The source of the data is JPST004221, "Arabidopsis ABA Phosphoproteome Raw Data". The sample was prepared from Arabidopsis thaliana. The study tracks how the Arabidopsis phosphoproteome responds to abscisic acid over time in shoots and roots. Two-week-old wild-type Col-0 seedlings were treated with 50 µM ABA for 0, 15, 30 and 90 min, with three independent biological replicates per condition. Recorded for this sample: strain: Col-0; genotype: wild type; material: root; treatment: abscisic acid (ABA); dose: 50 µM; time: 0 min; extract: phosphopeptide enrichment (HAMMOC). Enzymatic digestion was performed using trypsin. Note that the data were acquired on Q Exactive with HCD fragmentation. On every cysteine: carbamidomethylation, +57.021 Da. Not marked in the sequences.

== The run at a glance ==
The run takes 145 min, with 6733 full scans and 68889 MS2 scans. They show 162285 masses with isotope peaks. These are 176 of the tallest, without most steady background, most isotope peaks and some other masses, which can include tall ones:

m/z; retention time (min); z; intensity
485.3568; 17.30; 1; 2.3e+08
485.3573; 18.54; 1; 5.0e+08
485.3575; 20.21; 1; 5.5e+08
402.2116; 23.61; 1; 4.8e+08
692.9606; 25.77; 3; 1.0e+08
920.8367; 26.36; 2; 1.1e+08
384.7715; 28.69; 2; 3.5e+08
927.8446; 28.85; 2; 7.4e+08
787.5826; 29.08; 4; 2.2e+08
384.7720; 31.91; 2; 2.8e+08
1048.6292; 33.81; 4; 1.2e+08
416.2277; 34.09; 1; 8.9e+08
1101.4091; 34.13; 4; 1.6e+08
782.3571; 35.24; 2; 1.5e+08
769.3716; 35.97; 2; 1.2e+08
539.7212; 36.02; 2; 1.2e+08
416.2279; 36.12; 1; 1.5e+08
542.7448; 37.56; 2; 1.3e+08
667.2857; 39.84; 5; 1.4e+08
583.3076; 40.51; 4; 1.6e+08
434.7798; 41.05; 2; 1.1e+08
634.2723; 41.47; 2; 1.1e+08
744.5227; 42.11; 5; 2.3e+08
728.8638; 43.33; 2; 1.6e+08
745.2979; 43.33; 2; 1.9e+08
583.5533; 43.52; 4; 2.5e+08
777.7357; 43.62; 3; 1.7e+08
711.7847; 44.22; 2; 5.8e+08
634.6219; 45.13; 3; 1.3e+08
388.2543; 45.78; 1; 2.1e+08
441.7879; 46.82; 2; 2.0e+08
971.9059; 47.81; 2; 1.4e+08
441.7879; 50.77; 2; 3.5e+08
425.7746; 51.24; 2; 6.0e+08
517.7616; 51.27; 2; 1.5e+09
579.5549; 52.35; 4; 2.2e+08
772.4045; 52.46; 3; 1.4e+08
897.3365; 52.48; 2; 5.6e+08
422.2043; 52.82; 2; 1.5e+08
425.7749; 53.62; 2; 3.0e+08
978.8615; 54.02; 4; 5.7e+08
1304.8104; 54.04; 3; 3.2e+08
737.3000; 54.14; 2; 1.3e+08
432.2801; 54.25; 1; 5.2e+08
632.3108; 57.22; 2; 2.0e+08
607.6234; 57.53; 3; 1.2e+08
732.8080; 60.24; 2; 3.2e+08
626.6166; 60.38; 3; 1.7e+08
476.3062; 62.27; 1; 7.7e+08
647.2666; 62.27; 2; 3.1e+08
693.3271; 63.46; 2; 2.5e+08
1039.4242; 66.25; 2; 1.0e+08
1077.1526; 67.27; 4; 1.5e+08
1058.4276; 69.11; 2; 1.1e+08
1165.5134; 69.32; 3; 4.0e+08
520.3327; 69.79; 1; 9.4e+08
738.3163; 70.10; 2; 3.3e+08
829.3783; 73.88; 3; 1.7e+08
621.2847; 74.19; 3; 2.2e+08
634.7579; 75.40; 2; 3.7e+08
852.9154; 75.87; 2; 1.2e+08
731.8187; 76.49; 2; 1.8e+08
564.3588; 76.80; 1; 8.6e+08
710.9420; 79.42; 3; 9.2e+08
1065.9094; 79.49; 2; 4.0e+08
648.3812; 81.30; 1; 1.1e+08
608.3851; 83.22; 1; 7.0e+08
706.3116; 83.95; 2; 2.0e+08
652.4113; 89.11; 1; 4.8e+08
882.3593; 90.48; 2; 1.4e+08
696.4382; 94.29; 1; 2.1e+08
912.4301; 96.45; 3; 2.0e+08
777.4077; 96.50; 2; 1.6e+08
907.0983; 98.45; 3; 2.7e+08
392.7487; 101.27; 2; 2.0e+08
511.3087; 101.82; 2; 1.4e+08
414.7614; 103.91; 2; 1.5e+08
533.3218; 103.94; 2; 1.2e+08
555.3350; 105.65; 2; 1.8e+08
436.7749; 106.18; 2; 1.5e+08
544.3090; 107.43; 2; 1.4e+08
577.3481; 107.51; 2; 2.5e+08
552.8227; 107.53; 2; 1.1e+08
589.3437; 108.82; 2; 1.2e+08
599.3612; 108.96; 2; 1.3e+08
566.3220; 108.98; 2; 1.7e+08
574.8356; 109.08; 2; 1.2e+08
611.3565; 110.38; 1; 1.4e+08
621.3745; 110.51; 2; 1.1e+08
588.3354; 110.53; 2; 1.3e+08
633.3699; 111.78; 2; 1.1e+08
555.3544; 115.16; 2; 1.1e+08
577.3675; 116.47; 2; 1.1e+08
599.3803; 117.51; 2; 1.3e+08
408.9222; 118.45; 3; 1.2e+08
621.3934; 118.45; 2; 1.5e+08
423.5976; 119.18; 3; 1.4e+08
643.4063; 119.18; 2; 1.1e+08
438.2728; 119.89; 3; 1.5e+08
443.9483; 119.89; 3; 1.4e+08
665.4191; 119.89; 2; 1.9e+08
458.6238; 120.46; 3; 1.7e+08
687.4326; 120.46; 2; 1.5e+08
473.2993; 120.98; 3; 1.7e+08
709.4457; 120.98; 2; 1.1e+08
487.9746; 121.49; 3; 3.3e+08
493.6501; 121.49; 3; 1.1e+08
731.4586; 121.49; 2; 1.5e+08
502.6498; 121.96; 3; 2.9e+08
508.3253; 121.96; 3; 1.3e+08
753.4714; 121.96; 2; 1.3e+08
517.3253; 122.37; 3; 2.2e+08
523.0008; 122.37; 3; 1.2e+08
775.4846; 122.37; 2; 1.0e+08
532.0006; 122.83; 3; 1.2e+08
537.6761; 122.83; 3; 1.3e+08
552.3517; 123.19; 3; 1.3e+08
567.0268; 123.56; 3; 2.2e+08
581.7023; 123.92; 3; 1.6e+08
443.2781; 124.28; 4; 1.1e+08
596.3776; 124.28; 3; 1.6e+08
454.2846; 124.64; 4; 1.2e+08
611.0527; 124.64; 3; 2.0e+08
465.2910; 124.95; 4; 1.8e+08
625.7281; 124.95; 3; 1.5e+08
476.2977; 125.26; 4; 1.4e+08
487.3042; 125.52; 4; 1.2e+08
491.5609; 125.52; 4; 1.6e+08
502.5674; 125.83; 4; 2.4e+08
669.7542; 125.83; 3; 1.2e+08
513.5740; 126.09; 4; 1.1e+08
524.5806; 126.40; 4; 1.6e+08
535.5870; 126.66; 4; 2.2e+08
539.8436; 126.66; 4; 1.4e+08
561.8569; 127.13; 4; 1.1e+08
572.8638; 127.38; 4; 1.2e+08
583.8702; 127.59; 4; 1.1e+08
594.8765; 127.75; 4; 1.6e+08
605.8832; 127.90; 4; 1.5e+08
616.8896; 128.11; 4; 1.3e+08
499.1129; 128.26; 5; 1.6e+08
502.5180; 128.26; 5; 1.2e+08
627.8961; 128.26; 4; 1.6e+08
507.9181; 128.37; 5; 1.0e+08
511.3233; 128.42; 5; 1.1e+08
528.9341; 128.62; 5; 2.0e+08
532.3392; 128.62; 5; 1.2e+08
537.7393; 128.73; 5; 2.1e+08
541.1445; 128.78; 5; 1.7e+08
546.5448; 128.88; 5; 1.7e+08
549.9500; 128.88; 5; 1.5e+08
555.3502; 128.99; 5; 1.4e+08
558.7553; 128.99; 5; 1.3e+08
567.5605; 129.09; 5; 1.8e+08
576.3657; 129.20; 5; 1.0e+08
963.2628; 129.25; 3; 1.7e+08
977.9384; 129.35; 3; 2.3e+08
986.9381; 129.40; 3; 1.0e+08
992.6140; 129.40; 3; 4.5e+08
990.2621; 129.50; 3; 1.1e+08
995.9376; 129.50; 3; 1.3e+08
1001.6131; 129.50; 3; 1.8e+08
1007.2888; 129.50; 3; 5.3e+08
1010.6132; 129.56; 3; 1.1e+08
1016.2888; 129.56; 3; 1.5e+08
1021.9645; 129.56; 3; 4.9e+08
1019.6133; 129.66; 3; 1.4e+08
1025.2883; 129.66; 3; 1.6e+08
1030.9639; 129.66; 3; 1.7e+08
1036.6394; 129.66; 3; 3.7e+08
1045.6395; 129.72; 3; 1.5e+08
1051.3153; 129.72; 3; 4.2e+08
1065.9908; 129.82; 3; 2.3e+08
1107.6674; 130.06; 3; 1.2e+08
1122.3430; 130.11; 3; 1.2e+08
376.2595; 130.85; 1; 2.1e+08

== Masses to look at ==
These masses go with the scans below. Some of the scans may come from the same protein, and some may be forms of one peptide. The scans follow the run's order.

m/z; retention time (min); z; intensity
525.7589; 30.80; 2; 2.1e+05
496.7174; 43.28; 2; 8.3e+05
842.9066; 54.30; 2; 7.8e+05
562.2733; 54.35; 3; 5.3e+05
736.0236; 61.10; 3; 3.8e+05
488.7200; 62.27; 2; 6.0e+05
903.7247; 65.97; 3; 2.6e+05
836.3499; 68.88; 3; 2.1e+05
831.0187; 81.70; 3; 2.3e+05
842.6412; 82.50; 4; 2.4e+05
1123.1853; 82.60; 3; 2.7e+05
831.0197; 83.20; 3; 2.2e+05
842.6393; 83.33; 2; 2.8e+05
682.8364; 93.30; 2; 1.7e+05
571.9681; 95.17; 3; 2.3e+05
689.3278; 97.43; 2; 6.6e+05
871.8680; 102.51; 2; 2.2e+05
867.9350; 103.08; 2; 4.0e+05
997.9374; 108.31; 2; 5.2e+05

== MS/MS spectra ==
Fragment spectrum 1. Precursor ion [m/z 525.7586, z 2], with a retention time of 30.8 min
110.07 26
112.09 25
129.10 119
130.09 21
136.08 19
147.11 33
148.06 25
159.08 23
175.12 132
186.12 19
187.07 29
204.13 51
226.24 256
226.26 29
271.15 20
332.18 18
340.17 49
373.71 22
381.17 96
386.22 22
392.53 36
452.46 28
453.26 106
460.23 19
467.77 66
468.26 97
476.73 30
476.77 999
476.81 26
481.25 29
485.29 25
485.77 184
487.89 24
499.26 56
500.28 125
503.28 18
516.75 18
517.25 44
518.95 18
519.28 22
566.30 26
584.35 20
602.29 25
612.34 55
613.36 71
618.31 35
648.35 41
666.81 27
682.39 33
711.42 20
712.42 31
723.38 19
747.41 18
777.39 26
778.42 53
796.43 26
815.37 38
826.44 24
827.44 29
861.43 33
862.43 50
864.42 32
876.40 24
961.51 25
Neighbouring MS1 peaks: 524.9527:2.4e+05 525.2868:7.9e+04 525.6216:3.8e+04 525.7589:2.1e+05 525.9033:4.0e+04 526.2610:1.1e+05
Likeliest peptide: RNS(+79.97)IPLDR
Confidence: 0.99
Close rivals: n/a
Identified fragments:
476.77: p-H3PO4(2+)
175.12: y1
500.28: y4
453.26: b4-H3PO4
778.42: b7-H3PO4
340.17: b3-H3PO4
517.25: p-NH3(2+)
682.39: y6-H3PO4
796.43: y7-H3PO4
112.09: R-NH3 immonium
876.40: b7
271.15: b2
516.75: p-H2O(2+)
Likely co-fragmented peptide: GRPSTIVDKDEGLGK, charge 3, m/z 524.62; its peaks: y1 147.11, y2 204.13, b5 499.26, y5 503.28, b6 612.34, y6 618.31, b7 711.42, b8 826.44, y8 861.43

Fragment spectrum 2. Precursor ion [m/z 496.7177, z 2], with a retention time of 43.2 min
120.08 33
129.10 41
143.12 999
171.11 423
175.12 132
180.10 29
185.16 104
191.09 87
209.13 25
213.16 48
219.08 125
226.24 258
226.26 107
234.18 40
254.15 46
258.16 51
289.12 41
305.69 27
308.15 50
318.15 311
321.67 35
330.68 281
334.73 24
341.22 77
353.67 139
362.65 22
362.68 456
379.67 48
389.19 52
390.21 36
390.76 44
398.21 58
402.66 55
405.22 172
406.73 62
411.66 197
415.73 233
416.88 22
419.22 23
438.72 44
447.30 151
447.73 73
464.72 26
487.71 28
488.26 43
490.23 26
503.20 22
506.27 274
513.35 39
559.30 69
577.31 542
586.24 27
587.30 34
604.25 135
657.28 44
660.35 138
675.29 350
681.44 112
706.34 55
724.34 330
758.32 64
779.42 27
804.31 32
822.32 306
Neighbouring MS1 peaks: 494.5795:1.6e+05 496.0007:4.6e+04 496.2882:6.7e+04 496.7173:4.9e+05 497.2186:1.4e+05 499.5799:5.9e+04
Likeliest peptide: GIM(+15.99)ATFT(+79.97)R
Confidence: 0.99
Close rivals: n/a
Identified fragments:
143.12: a2
577.31: y5-H3PO4
362.68: y6-H3PO4(2+)
171.11: b2
675.29: y5
724.34: y6-H3PO4
318.15: b3
822.32: y6
506.27: y4-H3PO4
411.66: y6(2+)
405.22: y3-H3PO4
604.25: y4
175.12: y1
219.08: internal M(+15.99)A
191.09: internal M(+15.99)A-CO
447.73: p-H3PO4(2+)
758.32: y6-CH4SO
402.66: y6-H2O(2+)
389.19: b4
258.16: y2-H3PO4
379.67: y6-CH4SO(2+)
254.15: b3-CH4SO
657.28: y5-H2O
120.08: F immonium
804.31: y6-H2O
487.71: p-H2O(2+)
586.24: y4-H2O
464.72: p-CH4SO(2+)
490.23: b5
419.22: y7-H3PO4(2+)
503.20: y3

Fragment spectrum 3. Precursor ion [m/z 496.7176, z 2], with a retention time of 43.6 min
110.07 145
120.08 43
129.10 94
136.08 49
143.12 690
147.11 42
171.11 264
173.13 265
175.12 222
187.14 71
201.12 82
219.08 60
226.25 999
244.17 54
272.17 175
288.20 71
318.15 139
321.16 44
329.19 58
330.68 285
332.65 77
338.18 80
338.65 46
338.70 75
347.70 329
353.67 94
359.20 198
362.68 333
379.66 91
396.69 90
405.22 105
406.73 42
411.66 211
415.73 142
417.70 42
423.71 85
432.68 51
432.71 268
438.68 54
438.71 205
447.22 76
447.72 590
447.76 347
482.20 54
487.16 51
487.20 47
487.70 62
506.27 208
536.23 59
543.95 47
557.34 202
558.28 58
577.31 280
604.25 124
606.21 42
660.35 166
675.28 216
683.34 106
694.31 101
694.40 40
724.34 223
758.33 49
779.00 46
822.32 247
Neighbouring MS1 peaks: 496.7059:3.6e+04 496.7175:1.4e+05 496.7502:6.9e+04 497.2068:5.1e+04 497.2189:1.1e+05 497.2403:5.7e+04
Same precursor as scan 2 and at about the same time. Shared peaks include scan 2's b2, b3, y1, y4, y5, y6 and y6(2+).
Likeliest peptide: GIM(+15.99)ATFT(+79.97)R
Confidence: 0.85
Close rivals: GIM(+15.99)AT(+79.97)FTR (0.10)
The doubt is over which residue is modified.
Identified fragments (top candidate):
143.12: a2
362.68: y6-H3PO4(2+)
577.31: y5-H3PO4
171.11: b2
822.32: y6
724.34: y6-H3PO4
175.12: y1
675.28: y5
411.66: y6(2+)
506.27: y4-H3PO4
318.15: b3
604.25: y4
405.22: y3-H3PO4
379.66: y6-CH4SO(2+)
758.33: y6-CH4SO
120.08: F immonium

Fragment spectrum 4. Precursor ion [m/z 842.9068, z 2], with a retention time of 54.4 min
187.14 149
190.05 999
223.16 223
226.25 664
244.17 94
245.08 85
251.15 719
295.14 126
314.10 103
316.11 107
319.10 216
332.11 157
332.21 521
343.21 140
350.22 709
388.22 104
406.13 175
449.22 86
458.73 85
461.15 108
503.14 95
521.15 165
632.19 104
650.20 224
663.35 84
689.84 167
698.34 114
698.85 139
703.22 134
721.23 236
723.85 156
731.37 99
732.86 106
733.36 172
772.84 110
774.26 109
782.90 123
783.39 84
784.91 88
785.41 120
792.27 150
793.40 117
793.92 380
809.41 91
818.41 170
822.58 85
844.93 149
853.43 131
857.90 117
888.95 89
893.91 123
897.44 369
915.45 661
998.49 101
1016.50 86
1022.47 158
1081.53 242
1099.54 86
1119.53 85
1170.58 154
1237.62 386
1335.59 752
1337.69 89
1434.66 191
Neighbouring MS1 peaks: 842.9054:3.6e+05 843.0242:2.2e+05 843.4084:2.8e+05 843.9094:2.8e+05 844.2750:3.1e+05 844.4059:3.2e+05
Likeliest peptide: HLVPSEPSLQSS(+79.97)PAR
Confidence: 0.55
Close rivals: HLVPSEPSLQS(+79.97)SPAR (0.15); HLVPSEPS(+79.97)LQSSPAR (0.15)
The doubt is over which residue is modified.
Identified fragments (top candidate):
1335.59: y12
251.15: b2
350.22: b3
332.21: b3-H2O
1237.62: y12-H3PO4
793.92: p-H3PO4(2+)
223.16: a2
1434.66: y13
1022.47: y9
343.21: y3
663.35: b6

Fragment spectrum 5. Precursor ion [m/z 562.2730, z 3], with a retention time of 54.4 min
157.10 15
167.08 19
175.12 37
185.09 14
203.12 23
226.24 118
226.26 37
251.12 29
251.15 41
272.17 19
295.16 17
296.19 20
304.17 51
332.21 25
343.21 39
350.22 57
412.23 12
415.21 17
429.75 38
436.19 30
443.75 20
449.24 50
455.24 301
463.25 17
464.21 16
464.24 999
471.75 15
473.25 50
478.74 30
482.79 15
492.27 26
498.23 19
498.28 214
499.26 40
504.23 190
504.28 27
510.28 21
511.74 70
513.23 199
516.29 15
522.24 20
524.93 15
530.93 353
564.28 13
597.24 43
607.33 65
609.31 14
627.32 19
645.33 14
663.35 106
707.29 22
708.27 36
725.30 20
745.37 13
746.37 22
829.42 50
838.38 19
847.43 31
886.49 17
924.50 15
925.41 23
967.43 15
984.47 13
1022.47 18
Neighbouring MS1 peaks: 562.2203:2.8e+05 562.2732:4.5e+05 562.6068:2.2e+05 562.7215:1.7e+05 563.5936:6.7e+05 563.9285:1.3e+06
Likeliest peptide: HLVPSEPSLQSS(+79.97)PAR
Confidence: 0.90
Close rivals: HLVPSEPSLQS(+79.97)SPAR (0.05)
The doubt is over which residue is modified.
Identified fragments (top candidate):
663.35: b6
511.74: y9(2+)
350.22: b3
829.42: b8-H2O
597.24: y5
251.15: b2
499.26: y5-H3PO4
343.21: y3
175.12: y1
708.27: y6-NH3
847.43: b8
332.21: b3-H2O
925.41: y8
707.29: y6-H2O
725.30: y6
627.32: y6-H3PO4
838.38: y7
1022.47: y9
415.21: b8-H2O(2+)
924.50: y9-H3PO4
471.75: b9-H2O(2+)
516.29: b5-H2O
645.33: b6-H2O
412.23: y4-H3PO4

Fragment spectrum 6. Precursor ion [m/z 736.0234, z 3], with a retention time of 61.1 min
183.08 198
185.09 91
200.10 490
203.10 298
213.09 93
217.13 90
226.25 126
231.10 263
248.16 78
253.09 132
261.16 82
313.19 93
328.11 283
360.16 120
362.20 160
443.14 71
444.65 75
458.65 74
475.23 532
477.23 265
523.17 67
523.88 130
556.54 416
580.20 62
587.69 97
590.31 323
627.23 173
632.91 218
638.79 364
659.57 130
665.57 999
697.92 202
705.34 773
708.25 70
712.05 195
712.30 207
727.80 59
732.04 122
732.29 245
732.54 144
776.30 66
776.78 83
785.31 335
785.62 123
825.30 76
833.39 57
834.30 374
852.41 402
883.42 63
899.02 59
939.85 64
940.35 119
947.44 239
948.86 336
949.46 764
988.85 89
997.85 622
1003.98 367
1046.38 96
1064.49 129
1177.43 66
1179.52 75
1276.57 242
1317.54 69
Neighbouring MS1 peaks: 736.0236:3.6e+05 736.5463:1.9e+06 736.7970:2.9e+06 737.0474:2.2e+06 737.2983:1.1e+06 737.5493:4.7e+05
Likeliest peptide: AQLGATLN(+0.98)HYNNEYGNAINK
Confidence: 0.15
Close rivals: AQLGATLNHYN(+0.98)NEYGNAINK (0.15); AQLGATLNHYNN(+0.98)EYGNAINK (0.10); AQLGATLNHYNNEYGN(+0.98)AINK (0.10); another sequence or form (0.50)
The doubt is over which residue is modified.
Identified fragments (top candidate):
200.10: b2
1003.98: y18(2+)
947.44: y17(2+)
183.08: b2-NH3
313.19: b3
261.16: y2
883.42: y15(2+)

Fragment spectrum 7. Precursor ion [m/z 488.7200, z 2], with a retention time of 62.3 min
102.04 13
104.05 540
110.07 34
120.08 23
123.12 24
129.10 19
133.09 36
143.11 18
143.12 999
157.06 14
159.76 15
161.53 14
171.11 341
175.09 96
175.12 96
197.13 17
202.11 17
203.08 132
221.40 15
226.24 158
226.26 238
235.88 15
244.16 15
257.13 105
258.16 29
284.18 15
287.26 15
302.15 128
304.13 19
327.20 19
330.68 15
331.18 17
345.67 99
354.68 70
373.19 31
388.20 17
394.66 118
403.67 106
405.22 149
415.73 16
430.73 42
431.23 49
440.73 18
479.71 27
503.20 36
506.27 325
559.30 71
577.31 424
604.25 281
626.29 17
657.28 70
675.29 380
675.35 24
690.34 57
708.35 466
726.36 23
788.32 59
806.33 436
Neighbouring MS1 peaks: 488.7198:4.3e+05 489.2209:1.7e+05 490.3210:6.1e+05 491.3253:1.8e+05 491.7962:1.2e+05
Compared with scan 3, this peptide measures about 16.00 Da lighter. Recurring here: that scan's b2, y1, y4 and y5. Shifted by that mass, divided by the ion's charge: that scan's b3 to 302.15, y6 to 806.33, y6(2+) to 403.67.
Likeliest peptide: GIMATFT(+79.97)R
Confidence: 0.99
Close rivals: n/a
Identified fragments:
143.12: a2
104.05: M immonium
708.35: y6-H3PO4
806.33: y6
577.31: y5-H3PO4
675.29: y5
171.11: b2
506.27: y4-H3PO4
604.25: y4
405.22: y3-H3PO4
203.08: internal MA
302.15: b3
394.66: y6-H2O(2+)
403.67: y6(2+)
175.09: internal MA-CO
175.12: y1
657.28: y5-H2O
354.68: y6-H3PO4(2+)
788.32: y6-H2O
503.20: y3
373.19: b4
258.16: y2-H3PO4
479.71: p-H2O(2+)
120.08: F immonium
304.13: internal MAT

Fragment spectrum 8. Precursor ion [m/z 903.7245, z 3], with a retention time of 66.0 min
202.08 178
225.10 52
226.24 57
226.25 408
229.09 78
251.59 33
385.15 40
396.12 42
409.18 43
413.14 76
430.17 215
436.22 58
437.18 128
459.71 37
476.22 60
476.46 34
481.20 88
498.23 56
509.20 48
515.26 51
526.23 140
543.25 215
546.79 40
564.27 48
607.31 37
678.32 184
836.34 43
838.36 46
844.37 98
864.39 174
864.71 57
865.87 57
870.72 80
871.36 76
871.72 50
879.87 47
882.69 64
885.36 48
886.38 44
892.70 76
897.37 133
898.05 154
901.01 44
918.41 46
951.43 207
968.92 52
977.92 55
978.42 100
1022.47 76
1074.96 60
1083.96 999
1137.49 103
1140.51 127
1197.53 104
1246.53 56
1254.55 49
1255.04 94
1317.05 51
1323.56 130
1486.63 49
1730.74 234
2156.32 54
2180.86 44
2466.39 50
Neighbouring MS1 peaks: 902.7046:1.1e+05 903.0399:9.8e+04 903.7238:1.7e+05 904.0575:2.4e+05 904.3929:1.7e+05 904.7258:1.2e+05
Likeliest peptide: SNNNLPDSHPFYGEDASWNQSSSR
Confidence: 0.99
Close rivals: n/a
Identified fragments:
1083.96: y19(2+)
1730.74: y15
430.17: b4
543.25: b5
951.43: y8
678.32: y6
202.08: b2
864.39: y7
898.05: p-NH3(3+)
526.23: b5-NH3
1323.56: y12
437.18: internal PDSH
1140.51: y20(2+)
1197.53: y21(2+)
1137.49: y10
978.42: y17(2+) iso1
844.37: b15(2+)
481.20: b9-H2O(2+)
229.09: internal NN
413.14: b4-NH3
1022.47: y9
871.36: b16-NH3(2+)
476.22: y8(2+)
1074.96: y19-H2O(2+)
436.22: y4
865.87: y15(2+)
977.92: y17(2+)
225.10: internal SH
968.92: y17-H2O(2+)
515.26: a5
1254.55: y22(2+)
1486.63: y13
564.27: y5
879.87: b16(2+)

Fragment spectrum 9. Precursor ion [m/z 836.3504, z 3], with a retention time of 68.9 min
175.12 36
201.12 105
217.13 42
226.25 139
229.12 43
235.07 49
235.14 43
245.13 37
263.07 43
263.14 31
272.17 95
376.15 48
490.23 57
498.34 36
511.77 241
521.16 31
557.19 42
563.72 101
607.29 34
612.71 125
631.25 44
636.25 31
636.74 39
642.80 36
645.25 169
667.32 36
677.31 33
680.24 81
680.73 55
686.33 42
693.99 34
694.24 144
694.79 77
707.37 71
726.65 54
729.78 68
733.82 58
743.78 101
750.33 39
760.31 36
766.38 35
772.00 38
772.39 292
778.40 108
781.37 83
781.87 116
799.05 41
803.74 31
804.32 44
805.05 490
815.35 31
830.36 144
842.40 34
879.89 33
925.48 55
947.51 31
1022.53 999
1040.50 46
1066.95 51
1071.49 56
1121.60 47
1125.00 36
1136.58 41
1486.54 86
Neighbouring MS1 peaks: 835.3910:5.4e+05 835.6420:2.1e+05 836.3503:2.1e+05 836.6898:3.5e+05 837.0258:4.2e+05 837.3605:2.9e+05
Likeliest peptide: DIM(+15.99)DEEVPSM(+15.99)LES(+79.97)THNGTYVK
Confidence: 0.30
Close rivals: DIM(+15.99)DEEVPSM(+15.99)LESTHNGT(+79.97)YVK (0.10); DIM(+15.99)DEEVPSM(+15.99)LEST(+79.97)HNGTYVK (0.10); DIM(+15.99)DEEVPS(+79.97)M(+15.99)LESTHNGTYVK (0.10); another sequence or form (0.40)
The doubt is over which residue is modified.
Identified fragments (top candidate):
830.36: y14(2+)
781.87: y14-H3PO4(2+) iso1
201.12: a2
781.37: y14-H3PO4(2+)
376.15: b3
229.12: b2
760.31: y19(3+)
879.89: y15(2+)

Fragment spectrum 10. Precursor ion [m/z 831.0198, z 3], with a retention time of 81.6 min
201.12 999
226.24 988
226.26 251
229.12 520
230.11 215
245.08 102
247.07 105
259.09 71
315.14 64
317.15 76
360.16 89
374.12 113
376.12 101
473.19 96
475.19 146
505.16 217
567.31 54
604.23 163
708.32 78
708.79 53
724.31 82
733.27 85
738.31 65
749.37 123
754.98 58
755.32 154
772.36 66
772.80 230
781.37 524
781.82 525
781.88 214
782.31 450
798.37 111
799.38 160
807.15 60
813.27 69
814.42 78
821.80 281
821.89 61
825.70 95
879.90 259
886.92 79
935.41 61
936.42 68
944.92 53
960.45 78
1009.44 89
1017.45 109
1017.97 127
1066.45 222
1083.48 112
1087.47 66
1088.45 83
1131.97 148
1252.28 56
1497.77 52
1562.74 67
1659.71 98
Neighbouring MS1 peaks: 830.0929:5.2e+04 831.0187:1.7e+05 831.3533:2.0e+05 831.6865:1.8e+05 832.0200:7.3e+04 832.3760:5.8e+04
Likeliest peptide: DIMDEEVPSM(+15.99)LES(+79.97)THNGTYVK
Confidence: 0.55
Close rivals: DIMDEEVPSM(+15.99)LEST(+79.97)HNGTYVK (0.15); DIMDEEVPS(+79.97)M(+15.99)LESTHNGTYVK (0.10); another sequence or form (0.20)
The doubt is over which residue is modified.
Identified fragments (top candidate):
201.12: a2
781.37: y14-H3PO4(2+)
229.12: b2
879.90: y15(2+)
1066.45: y18(2+)
505.16: internal MDEE
604.23: b5
755.32: y19(3+) iso1
1131.97: y19(2+)
475.19: b4
374.12: internal DEE
798.37: p-H3PO4(3+)
1017.45: y18-H3PO4(2+)
247.07: internal MD
245.08: internal DE
376.12: internal MDE
1659.71: y14
473.19: internal DEEV
360.16: b3
733.27: b6
259.09: internal EE
738.31: y12(2+)
935.41: y16-H2O(2+)
754.98: y19(3+)
567.31: y5

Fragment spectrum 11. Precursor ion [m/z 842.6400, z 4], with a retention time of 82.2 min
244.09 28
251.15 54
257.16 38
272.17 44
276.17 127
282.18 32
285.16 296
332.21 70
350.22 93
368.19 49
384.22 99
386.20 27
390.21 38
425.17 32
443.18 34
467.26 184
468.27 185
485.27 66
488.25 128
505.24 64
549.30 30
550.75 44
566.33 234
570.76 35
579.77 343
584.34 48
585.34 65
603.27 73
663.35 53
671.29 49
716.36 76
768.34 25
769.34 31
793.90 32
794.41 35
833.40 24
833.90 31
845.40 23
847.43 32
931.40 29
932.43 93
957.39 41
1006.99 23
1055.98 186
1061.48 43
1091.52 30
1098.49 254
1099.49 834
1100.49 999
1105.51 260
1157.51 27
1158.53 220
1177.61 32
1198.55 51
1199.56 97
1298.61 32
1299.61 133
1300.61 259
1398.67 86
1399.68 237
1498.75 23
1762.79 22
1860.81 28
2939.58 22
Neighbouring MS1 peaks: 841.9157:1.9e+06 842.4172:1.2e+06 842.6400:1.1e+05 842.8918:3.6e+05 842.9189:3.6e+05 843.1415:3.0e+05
Relative to scan 5, the neutral mass is about 1682.73 Da heavier. Shared peaks include scan 5's b2, b3, b6 and b8.
Likeliest peptide: HLVPSEPSLQSS(+79.97)PAREEGEVPESELDPDTR
Confidence: 0.60
Close rivals: HLVPSEPSLQS(+79.97)SPAREEGEVPESELDPDTR (0.20); HLVPSEPS(+79.97)LQSSPAREEGEVPESELDPDTR (0.15)
The doubt is over which residue is modified.
Identified fragments (top candidate):
579.77: y10(2+)
1105.51: b20(2+)
1158.53: y10
1055.98: b19(2+)
488.25: y4
276.17: y2
350.22: b3
932.43: y8
716.36: y6
603.27: y5
332.21: b3-H2O
251.15: b2
663.35: b6
671.29: internal PESELD
1061.48: y9
570.76: y10-H2O(2+)
443.18: internal PESE
847.43: b8
833.90: b15(2+)
1006.99: b19-H3PO4(2+)
845.40: y7

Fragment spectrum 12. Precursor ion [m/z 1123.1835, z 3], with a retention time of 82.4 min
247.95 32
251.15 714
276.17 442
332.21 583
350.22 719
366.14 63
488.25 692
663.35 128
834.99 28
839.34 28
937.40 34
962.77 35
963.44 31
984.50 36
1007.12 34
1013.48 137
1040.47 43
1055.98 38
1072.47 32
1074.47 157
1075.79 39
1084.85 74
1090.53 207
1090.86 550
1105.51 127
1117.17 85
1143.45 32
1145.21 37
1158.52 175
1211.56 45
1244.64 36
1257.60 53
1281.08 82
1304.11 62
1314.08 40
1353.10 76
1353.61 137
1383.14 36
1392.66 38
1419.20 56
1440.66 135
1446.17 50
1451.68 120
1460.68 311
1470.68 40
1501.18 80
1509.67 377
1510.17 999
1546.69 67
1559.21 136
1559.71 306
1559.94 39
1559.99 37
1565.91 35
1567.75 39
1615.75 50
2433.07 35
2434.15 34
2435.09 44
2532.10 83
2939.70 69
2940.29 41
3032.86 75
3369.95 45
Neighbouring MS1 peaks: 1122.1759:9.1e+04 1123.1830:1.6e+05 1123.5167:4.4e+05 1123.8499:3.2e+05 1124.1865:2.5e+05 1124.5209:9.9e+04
Relative to scan 5, the neutral mass is about 1682.73 Da heavier. Recurring here: scan 5's b2, b3 and b6. Shifted by that mass, divided by the ion's charge: that scan's y9(2+) to 1353.10 (y24(2+) here).
Likeliest peptide: HLVPSEPS(+79.97)LQSSPAREEGEVPESELDPDTR
Confidence: 0.60
Close rivals: HLVPSEPSLQSS(+79.97)PAREEGEVPESELDPDTR (0.20); HLVPSEPSLQS(+79.97)SPAREEGEVPESELDPDTR (0.10)
The doubt is over which residue is modified.
Identified fragments (top candidate):
1510.17: y27(2+) iso1
350.22: b3
251.15: b2
488.25: y4
332.21: b3-H2O
1090.86: p-H3PO4(3+) iso1
276.17: y2
1509.67: y27(2+)
1460.68: y27-H3PO4(2+)
1559.71: y28(2+) iso1
1090.53: p-H3PO4(3+)
1158.52: y10
1353.61: y24(2+) iso1
1013.48: y18(2+)
1559.21: y28(2+)
1440.66: b26(2+)
663.35: b6
1105.51: b20(2+)
1117.17: p-H2O(3+)
1353.10: y24(2+)
1546.69: b28(2+)
1304.11: y24-H3PO4(2+)
1257.60: y11
1615.75: y29(2+)
1055.98: b19(2+)
1244.64: b12-H3PO4
1383.14: b25(2+)

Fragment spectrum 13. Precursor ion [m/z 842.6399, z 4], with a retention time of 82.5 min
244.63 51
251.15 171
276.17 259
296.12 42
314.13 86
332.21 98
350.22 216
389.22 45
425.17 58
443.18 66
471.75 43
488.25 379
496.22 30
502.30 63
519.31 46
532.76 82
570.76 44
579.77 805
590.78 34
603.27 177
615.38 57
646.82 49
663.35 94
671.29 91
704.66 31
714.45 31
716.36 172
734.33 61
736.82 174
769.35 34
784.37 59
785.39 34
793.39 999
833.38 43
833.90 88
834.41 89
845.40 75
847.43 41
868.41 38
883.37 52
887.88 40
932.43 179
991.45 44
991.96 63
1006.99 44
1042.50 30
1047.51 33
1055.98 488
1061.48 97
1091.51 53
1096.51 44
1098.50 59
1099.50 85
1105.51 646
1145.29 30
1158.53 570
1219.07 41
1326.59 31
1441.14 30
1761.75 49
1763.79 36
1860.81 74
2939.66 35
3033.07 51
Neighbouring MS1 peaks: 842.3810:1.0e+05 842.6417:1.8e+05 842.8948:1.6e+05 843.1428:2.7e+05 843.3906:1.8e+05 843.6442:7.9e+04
Against scan 5, this peptide measures about 1682.73 Da heavier. Recurring here: that scan's b2, b3, b6 and b8.
Likeliest peptide: HLVPSEPSLQSS(+79.97)PAREEGEVPESELDPDTR
Confidence: 0.70
Close rivals: HLVPSEPSLQS(+79.97)SPAREEGEVPESELDPDTR (0.25); HLVPSEPS(+79.97)LQSSPAREEGEVPESELDPDTR (0.05)
The doubt is over which residue is modified.
Identified fragments (top candidate):
579.77: y10(2+)
1105.51: b20(2+)
1158.53: y10
1055.98: b19(2+)
488.25: y4
276.17: y2
350.22: b3
932.43: y8
603.27: y5
716.36: y6
251.15: b2
332.21: b3-H2O
1061.48: y9
663.35: b6
671.29: internal PESELD
833.90: b15(2+)
314.13: internal PSE
845.40: y7
443.18: internal PESE
991.96: b18(2+) iso1
244.63: y4(2+)
570.76: y10-H2O(2+)
991.45: b18(2+)
1006.99: b19-H3PO4(2+)
1096.51: b20-H2O(2+)
471.75: b9-H2O(2+)
296.12: internal PSE-H2O
847.43: b8
1326.59: b24(2+)

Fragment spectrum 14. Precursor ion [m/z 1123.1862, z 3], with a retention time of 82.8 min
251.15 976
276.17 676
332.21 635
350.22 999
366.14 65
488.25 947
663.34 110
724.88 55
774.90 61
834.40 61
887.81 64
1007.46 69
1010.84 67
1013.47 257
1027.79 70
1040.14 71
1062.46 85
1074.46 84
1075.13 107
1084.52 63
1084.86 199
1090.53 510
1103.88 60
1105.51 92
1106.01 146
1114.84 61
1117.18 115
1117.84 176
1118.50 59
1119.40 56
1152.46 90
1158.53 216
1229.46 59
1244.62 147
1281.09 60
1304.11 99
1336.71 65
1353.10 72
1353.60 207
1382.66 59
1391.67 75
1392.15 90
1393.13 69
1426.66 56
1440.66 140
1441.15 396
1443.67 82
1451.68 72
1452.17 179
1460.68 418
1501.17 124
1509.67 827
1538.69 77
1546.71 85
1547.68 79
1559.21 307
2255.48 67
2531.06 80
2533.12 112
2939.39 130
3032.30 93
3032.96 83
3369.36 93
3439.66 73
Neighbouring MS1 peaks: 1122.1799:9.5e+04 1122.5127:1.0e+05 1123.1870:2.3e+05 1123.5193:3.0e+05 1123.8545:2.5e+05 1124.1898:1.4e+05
Likeliest peptide: HLVPSEPSLQSS(+79.97)PAREEGEVPESELDPDTR
Confidence: 0.45
Close rivals: HLVPSEPS(+79.97)LQSSPAREEGEVPESELDPDTR (0.30); HLVPSEPSLQS(+79.97)SPAREEGEVPESELDPDTR (0.15)
The doubt is over which residue is modified.
Identified fragments (top candidate):
350.22: b3
251.15: b2
488.25: y4
1509.67: y27(2+)
276.17: y2
332.21: b3-H2O
1090.53: p-H3PO4(3+)
1460.68: y27-H3PO4(2+)
1441.15: b26(2+) iso1
1559.21: y28(2+)
1013.47: y18(2+)
1158.53: y10
1353.60: y24(2+) iso1
1244.62: b12-H3PO4
1106.01: b20(2+) iso1
1440.66: b26(2+)
1501.17: y27-NH3(2+)
1117.18: p-H2O(3+)
663.34: b6
1304.11: y24-H3PO4(2+)
1105.51: b20(2+)
1546.71: b28(2+)
1443.67: y13
1391.67: b26-H3PO4(2+)
1353.10: y24(2+)

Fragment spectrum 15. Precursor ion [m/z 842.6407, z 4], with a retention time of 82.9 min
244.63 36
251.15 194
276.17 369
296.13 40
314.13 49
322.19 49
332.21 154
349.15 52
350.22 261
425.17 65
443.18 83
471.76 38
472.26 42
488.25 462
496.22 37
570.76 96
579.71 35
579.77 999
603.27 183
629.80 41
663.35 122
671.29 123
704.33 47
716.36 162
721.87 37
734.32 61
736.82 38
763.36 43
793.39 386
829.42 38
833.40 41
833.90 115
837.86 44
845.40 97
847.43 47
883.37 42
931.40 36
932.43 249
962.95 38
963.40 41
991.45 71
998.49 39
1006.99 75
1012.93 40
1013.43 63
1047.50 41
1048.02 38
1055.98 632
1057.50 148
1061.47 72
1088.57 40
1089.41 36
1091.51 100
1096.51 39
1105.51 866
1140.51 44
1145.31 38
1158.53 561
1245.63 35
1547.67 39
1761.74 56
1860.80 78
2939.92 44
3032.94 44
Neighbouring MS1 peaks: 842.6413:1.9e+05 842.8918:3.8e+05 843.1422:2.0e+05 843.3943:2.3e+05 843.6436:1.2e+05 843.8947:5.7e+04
Compared with scan 5, this peptide measures about 1682.74 Da heavier. Recurring here: that scan's b2, b3, b6 and b8.
Likeliest peptide: HLVPSEPSLQSS(+79.97)PAREEGEVPESELDPDTR
Confidence: 0.80
Close rivals: HLVPSEPSLQS(+79.97)SPAREEGEVPESELDPDTR (0.20)
The doubt is over which residue is modified.
Identified fragments (top candidate):
579.77: y10(2+)
1105.51: b20(2+)
1055.98: b19(2+)
1158.53: y10
488.25: y4
276.17: y2
350.22: b3
932.43: y8
251.15: b2
603.27: y5
716.36: y6
332.21: b3-H2O
671.29: internal PESELD
663.35: b6
833.90: b15(2+)
845.40: y7
570.76: y10-H2O(2+)
443.18: internal PESE
1006.99: b19-H3PO4(2+)
1061.47: y9
991.45: b18(2+)
314.13: internal PSE
847.43: b8
704.33: b19(3+)
1140.51: y10-H2O
472.26: b9-H2O(2+) iso1
1088.57: b10
296.13: internal PSE-H2O
1096.51: b20-H2O(2+)
829.42: b8-H2O
962.95: b17(2+)
471.76: b9-H2O(2+)
244.63: y4(2+)

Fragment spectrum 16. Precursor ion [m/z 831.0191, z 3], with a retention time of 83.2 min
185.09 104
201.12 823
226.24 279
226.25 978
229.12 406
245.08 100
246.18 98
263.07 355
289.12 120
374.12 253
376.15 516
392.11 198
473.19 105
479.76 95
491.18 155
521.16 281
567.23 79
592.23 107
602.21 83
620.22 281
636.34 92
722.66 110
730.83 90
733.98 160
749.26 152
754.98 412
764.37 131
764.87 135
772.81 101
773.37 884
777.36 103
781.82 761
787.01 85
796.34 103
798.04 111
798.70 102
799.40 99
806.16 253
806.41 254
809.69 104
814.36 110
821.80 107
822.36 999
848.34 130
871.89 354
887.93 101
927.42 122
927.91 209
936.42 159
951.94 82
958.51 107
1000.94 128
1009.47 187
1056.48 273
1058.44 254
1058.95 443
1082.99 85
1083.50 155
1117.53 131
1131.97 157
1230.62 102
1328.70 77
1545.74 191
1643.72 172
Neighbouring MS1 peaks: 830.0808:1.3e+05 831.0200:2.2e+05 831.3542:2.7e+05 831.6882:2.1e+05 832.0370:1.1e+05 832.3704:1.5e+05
Likeliest peptide: DIM(+15.99)DEEVPSMLES(+79.97)THNGTYVK
Confidence: 0.60
Close rivals: DIM(+15.99)DEEVPSMLEST(+79.97)HNGTYVK (0.15); DIM(+15.99)DEEVPSMLESTHNGT(+79.97)YVK (0.10)
The doubt is over which residue is modified.
Identified fragments (top candidate):
822.36: y14(2+)
773.37: y14-H3PO4(2+)
201.12: a2
376.15: b3
1058.95: y18(2+) iso1
754.98: y19(3+)
229.12: b2
263.07: internal M(+15.99)D
871.89: y15(2+)
521.16: internal M(+15.99)DEE
620.22: b5
1058.44: y18(2+)
374.12: internal DEE
927.91: y16-NH3(2+)
392.11: internal M(+15.99)DE
1545.74: y14-H3PO4
1009.47: y18-H3PO4(2+)
1643.72: y14
936.42: y16(2+)
1131.97: y19(2+)
491.18: b4
749.26: b6
1117.53: y10-H3PO4
848.34: b7
1000.94: y17(2+)
927.42: y16-H2O(2+)
592.23: a5
473.19: internal DEEV
809.69: p-CH4SO(3+)
185.09: internal PS
1230.62: y11-H3PO4
245.08: internal DE
246.18: y2
1082.99: y19-H3PO4(2+)
602.21: b5-H2O
951.94: y17-H3PO4(2+)

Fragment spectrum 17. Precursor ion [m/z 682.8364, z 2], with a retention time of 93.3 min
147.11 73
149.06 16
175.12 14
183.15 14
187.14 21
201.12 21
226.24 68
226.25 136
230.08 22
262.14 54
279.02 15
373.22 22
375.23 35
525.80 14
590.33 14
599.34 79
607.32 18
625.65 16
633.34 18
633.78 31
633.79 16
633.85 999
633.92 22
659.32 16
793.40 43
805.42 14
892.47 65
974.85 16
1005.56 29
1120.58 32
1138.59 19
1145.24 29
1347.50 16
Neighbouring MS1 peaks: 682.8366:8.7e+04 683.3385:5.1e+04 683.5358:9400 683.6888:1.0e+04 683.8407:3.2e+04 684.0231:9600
Likeliest peptide: no reliable match

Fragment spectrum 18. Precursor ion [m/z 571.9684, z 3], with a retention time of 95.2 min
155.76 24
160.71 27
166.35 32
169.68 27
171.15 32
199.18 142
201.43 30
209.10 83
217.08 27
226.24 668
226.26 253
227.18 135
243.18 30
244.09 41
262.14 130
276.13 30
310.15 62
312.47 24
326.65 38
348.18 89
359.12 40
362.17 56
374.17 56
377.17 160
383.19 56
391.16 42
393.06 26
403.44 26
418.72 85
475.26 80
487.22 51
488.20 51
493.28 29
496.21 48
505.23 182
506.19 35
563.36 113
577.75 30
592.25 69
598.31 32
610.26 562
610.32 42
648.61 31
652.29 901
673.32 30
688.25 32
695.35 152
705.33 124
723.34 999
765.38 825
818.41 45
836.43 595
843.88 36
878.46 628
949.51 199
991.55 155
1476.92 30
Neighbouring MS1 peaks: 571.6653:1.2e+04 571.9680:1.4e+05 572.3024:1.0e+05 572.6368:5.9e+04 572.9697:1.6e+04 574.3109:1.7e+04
Likeliest peptide: AHTDAGGIILLFQDDK
Confidence: 0.90
Close rivals: AHTDAGGLILLFQDDK (0.05)
Mass alone cannot separate the I and L versions.
Identified fragments (top candidate):
723.34: b8
652.29: y5
765.38: y6
878.46: y7
836.43: b9
610.26: b7
949.51: b10
505.23: y4
377.17: y3
991.55: y8
695.35: a8
199.18: internal II-CO
227.18: internal II
262.14: y2
705.33: b8-H2O
418.72: b9(2+)
209.10: b2
475.26: b10(2+)
592.25: b7-H2O
310.15: b3
383.19: y6(2+)
362.17: b8(2+)
487.22: y4-H2O
488.20: y4-NH3
496.21: b5
818.41: b9-H2O
391.16: internal FQD
244.09: internal QD
359.12: internal QDD
326.65: y5(2+)
506.19: internal FQDD
276.13: internal FQ
217.08: internal TD

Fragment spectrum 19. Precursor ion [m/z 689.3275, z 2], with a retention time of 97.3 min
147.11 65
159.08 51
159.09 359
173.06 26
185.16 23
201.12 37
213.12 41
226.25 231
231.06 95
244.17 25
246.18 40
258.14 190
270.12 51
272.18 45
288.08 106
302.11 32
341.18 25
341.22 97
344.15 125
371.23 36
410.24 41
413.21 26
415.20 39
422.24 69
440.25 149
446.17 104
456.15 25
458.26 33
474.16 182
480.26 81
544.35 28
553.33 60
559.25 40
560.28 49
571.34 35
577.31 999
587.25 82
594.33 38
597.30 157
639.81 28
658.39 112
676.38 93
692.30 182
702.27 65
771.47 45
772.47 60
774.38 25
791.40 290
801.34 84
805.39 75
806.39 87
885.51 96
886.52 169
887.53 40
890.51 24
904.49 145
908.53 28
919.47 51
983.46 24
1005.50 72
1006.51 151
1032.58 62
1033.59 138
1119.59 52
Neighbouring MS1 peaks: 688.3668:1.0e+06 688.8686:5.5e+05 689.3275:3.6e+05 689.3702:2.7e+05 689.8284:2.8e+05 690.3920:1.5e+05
Likeliest peptide: DGDWIDVPPLNH
Confidence: 0.99
Close rivals: n/a
Identified fragments:
577.31: y5
159.09: W immonium
791.40: y7
474.16: b4
904.49: y8
288.08: b3
446.17: a4
676.38: y6
801.34: b7
587.25: b5
480.26: y4
422.24: internal PPLN
702.27: b6
270.12: y2
560.28: y5-NH3
559.25: a5
415.20: internal DWI
302.11: internal DW
173.06: b2
774.38: y7-NH3
456.15: b4-H2O

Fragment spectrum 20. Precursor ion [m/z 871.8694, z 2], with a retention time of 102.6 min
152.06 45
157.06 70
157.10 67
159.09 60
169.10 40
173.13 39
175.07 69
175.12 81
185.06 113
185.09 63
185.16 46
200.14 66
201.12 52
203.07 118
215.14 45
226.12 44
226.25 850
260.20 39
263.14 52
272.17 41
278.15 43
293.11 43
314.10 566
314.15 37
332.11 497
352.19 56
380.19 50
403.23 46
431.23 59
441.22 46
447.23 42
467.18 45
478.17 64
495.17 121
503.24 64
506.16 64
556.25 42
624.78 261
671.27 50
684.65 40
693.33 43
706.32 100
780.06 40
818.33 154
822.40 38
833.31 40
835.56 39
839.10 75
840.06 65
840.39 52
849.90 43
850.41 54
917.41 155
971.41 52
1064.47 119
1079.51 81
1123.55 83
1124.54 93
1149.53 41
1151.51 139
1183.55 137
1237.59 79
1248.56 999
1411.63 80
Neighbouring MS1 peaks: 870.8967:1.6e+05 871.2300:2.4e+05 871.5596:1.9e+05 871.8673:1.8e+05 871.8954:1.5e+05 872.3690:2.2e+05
Likeliest peptide: DSEYPSFVFDDYMK
Confidence: 0.99
Close rivals: n/a
Identified fragments:
1248.56: y10
314.10: b3-H2O
332.11: b3
624.78: y10(2+)
917.41: y7
818.33: y6
1151.51: y9
495.17: b4
1064.47: y8
203.07: b2
185.06: b2-H2O
706.32: y11(2+)
1411.63: y11
175.07: a2
157.10: internal PS-CO
185.09: internal PS
431.23: internal PSFV
671.27: y5
441.22: y3
467.18: a4
278.15: y2
693.33: internal PSFVFD
293.11: internal EY
556.25: y4

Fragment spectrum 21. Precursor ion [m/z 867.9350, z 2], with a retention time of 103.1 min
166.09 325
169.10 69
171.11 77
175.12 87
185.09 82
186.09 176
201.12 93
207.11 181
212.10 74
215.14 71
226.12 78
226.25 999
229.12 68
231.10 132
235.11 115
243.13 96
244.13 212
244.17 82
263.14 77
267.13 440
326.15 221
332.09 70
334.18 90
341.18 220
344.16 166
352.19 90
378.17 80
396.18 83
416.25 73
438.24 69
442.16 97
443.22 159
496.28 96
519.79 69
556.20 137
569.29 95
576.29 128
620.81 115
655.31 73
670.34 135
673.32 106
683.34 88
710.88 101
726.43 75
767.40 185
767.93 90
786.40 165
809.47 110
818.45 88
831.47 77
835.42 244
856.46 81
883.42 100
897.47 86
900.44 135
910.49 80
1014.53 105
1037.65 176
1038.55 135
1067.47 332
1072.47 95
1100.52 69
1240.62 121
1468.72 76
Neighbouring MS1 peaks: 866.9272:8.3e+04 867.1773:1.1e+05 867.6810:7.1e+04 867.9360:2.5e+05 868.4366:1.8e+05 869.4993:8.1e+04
Likeliest peptide: NASAVTELNPTAAVETF
Confidence: 0.99
Close rivals: n/a
Identified fragments:
267.13: y2
166.09: y1
835.42: y8
326.15: b4-H2O
341.18: internal PTAA
244.13: internal TAA
186.09: b2
344.16: b4
786.40: b8
443.22: b5
900.44: b9
1240.62: b13
673.32: b7
883.42: b9-NH3
569.29: internal PTAAVE
396.18: y3
378.17: y3-H2O
226.12: internal TAA-H2O
1468.72: b15
655.31: b7-H2O

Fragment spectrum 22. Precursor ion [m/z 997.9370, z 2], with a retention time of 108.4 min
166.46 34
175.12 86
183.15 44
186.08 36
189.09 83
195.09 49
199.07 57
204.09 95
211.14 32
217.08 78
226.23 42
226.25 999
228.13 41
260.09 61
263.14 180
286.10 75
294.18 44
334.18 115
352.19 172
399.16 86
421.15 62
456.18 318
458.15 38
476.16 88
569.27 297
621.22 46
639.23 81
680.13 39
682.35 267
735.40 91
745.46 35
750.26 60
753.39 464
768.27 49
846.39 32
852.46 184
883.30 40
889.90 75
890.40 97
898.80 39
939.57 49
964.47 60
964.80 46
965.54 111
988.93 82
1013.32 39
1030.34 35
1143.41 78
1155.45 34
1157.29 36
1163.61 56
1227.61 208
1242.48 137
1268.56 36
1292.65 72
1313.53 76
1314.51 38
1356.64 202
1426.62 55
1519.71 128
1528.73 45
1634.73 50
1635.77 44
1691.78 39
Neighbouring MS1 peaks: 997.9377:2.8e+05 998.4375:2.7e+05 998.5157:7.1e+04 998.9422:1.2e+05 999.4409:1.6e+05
Likeliest peptide: DTSGDYEDM(+15.99)LVALLGHGDA
Confidence: 0.99
Close rivals: n/a
Identified fragments:
753.39: y8
456.18: y5
569.27: y6
682.35: y7
1227.61: y12
1356.64: y13
852.46: y9
1242.48: b11
1519.71: y14
965.54: y10
890.40: y17(2+) iso1
476.16: b5
399.16: y4
189.09: a2
988.93: p-H2O(2+)
639.23: b6
1143.41: b10
217.08: b2
1313.53: b12
889.90: y17(2+)
286.10: b3-H2O
1292.65: y13-CH4SO
260.09: internal SGD
750.26: b7-H2O
199.07: b2-H2O
1163.61: y12-CH4SO
1426.62: b13
1634.73: y15
195.09: internal GH
768.27: b7
621.22: b6-H2O
883.30: b8
1691.78: y16
458.15: b5-H2O
1030.34: b9
846.39: y16(2+)

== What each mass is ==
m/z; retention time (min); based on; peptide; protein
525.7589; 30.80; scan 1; RNS(+79.97)IPLDR; ANN2
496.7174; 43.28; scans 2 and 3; GIM(+15.99)ATFT(+79.97)R; CALS2
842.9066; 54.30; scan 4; HLVPSEPSLQSS(+79.97)PAR (site uncertain); CPL1
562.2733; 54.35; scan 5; HLVPSEPSLQSS(+79.97)PAR (site uncertain); CPL1
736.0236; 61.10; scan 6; AQLGATLN(+0.98)HYNNEYGNAINK (only a guess); ANN2, if the peptide is right
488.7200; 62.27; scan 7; GIMATFT(+79.97)R; CALS2
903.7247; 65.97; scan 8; SNNNLPDSHPFYGEDASWNQSSSR; CPL1
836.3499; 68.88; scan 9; DIM(+15.99)DEEVPSM(+15.99)LES(+79.97)THNGTYVK (only a guess); CALS2, if the peptide is right
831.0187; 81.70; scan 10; DIMDEEVPSM(+15.99)LES(+79.97)THNGTYVK (site uncertain); CALS2
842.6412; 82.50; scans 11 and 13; HLVPSEPSLQSS(+79.97)PAREEGEVPESELDPDTR (site uncertain); CPL1
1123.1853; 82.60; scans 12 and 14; HLVPSEPS(+79.97)LQSSPAREEGEVPESELDPDTR (site uncertain); CPL1
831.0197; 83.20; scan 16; DIM(+15.99)DEEVPSMLES(+79.97)THNGTYVK (site uncertain); CALS2
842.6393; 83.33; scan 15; HLVPSEPSLQSS(+79.97)PAREEGEVPESELDPDTR (site uncertain); CPL1
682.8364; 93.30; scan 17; unlabelled; -
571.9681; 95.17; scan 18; AHTDAGGIILLFQDDK; ACO2 (or a close relative)
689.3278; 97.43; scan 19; DGDWIDVPPLNH; ACO2
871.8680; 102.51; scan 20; DSEYPSFVFDDYMK; ACO2
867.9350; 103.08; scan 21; NASAVTELNPTAAVETF; ACO2
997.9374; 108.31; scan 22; DTSGDYEDM(+15.99)LVALLGHGDA; ANN2

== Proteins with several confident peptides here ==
- Scans 1 and 22: 2 peptides of Annexin D2 (ANN2, Q9XEE2). These scans cover residues 287-294 and 299-317 of its 317 residues. Scan 6 may belong here too.
- Scans 2, 3, 7, 10 and 16: 2 peptides of Callose synthase 2 (CALS2, Q9SL03). These scans cover residues 789-796 and 980-1000 of its 1950 residues. Scan 9 may belong here too.
- Scans 4, 5, 8, 11, 12, 13, 14 and 15: 3 peptides of RNA polymerase II C-terminal domain phosphatase-like 1 (CPL1, Q5YDB6). These scans cover residues 544-573 and 686-709 of its 967 residues.
- Scans 18, 19, 20 and 21: 4 peptides of 1-aminocyclopropane-1-carboxylate oxidase 2 (ACO2, Q41931). These scans cover residues 179-194, 203-214, 272-285 and 304-320 of its 320 residues. 1 of the peptides could also come from a close relative.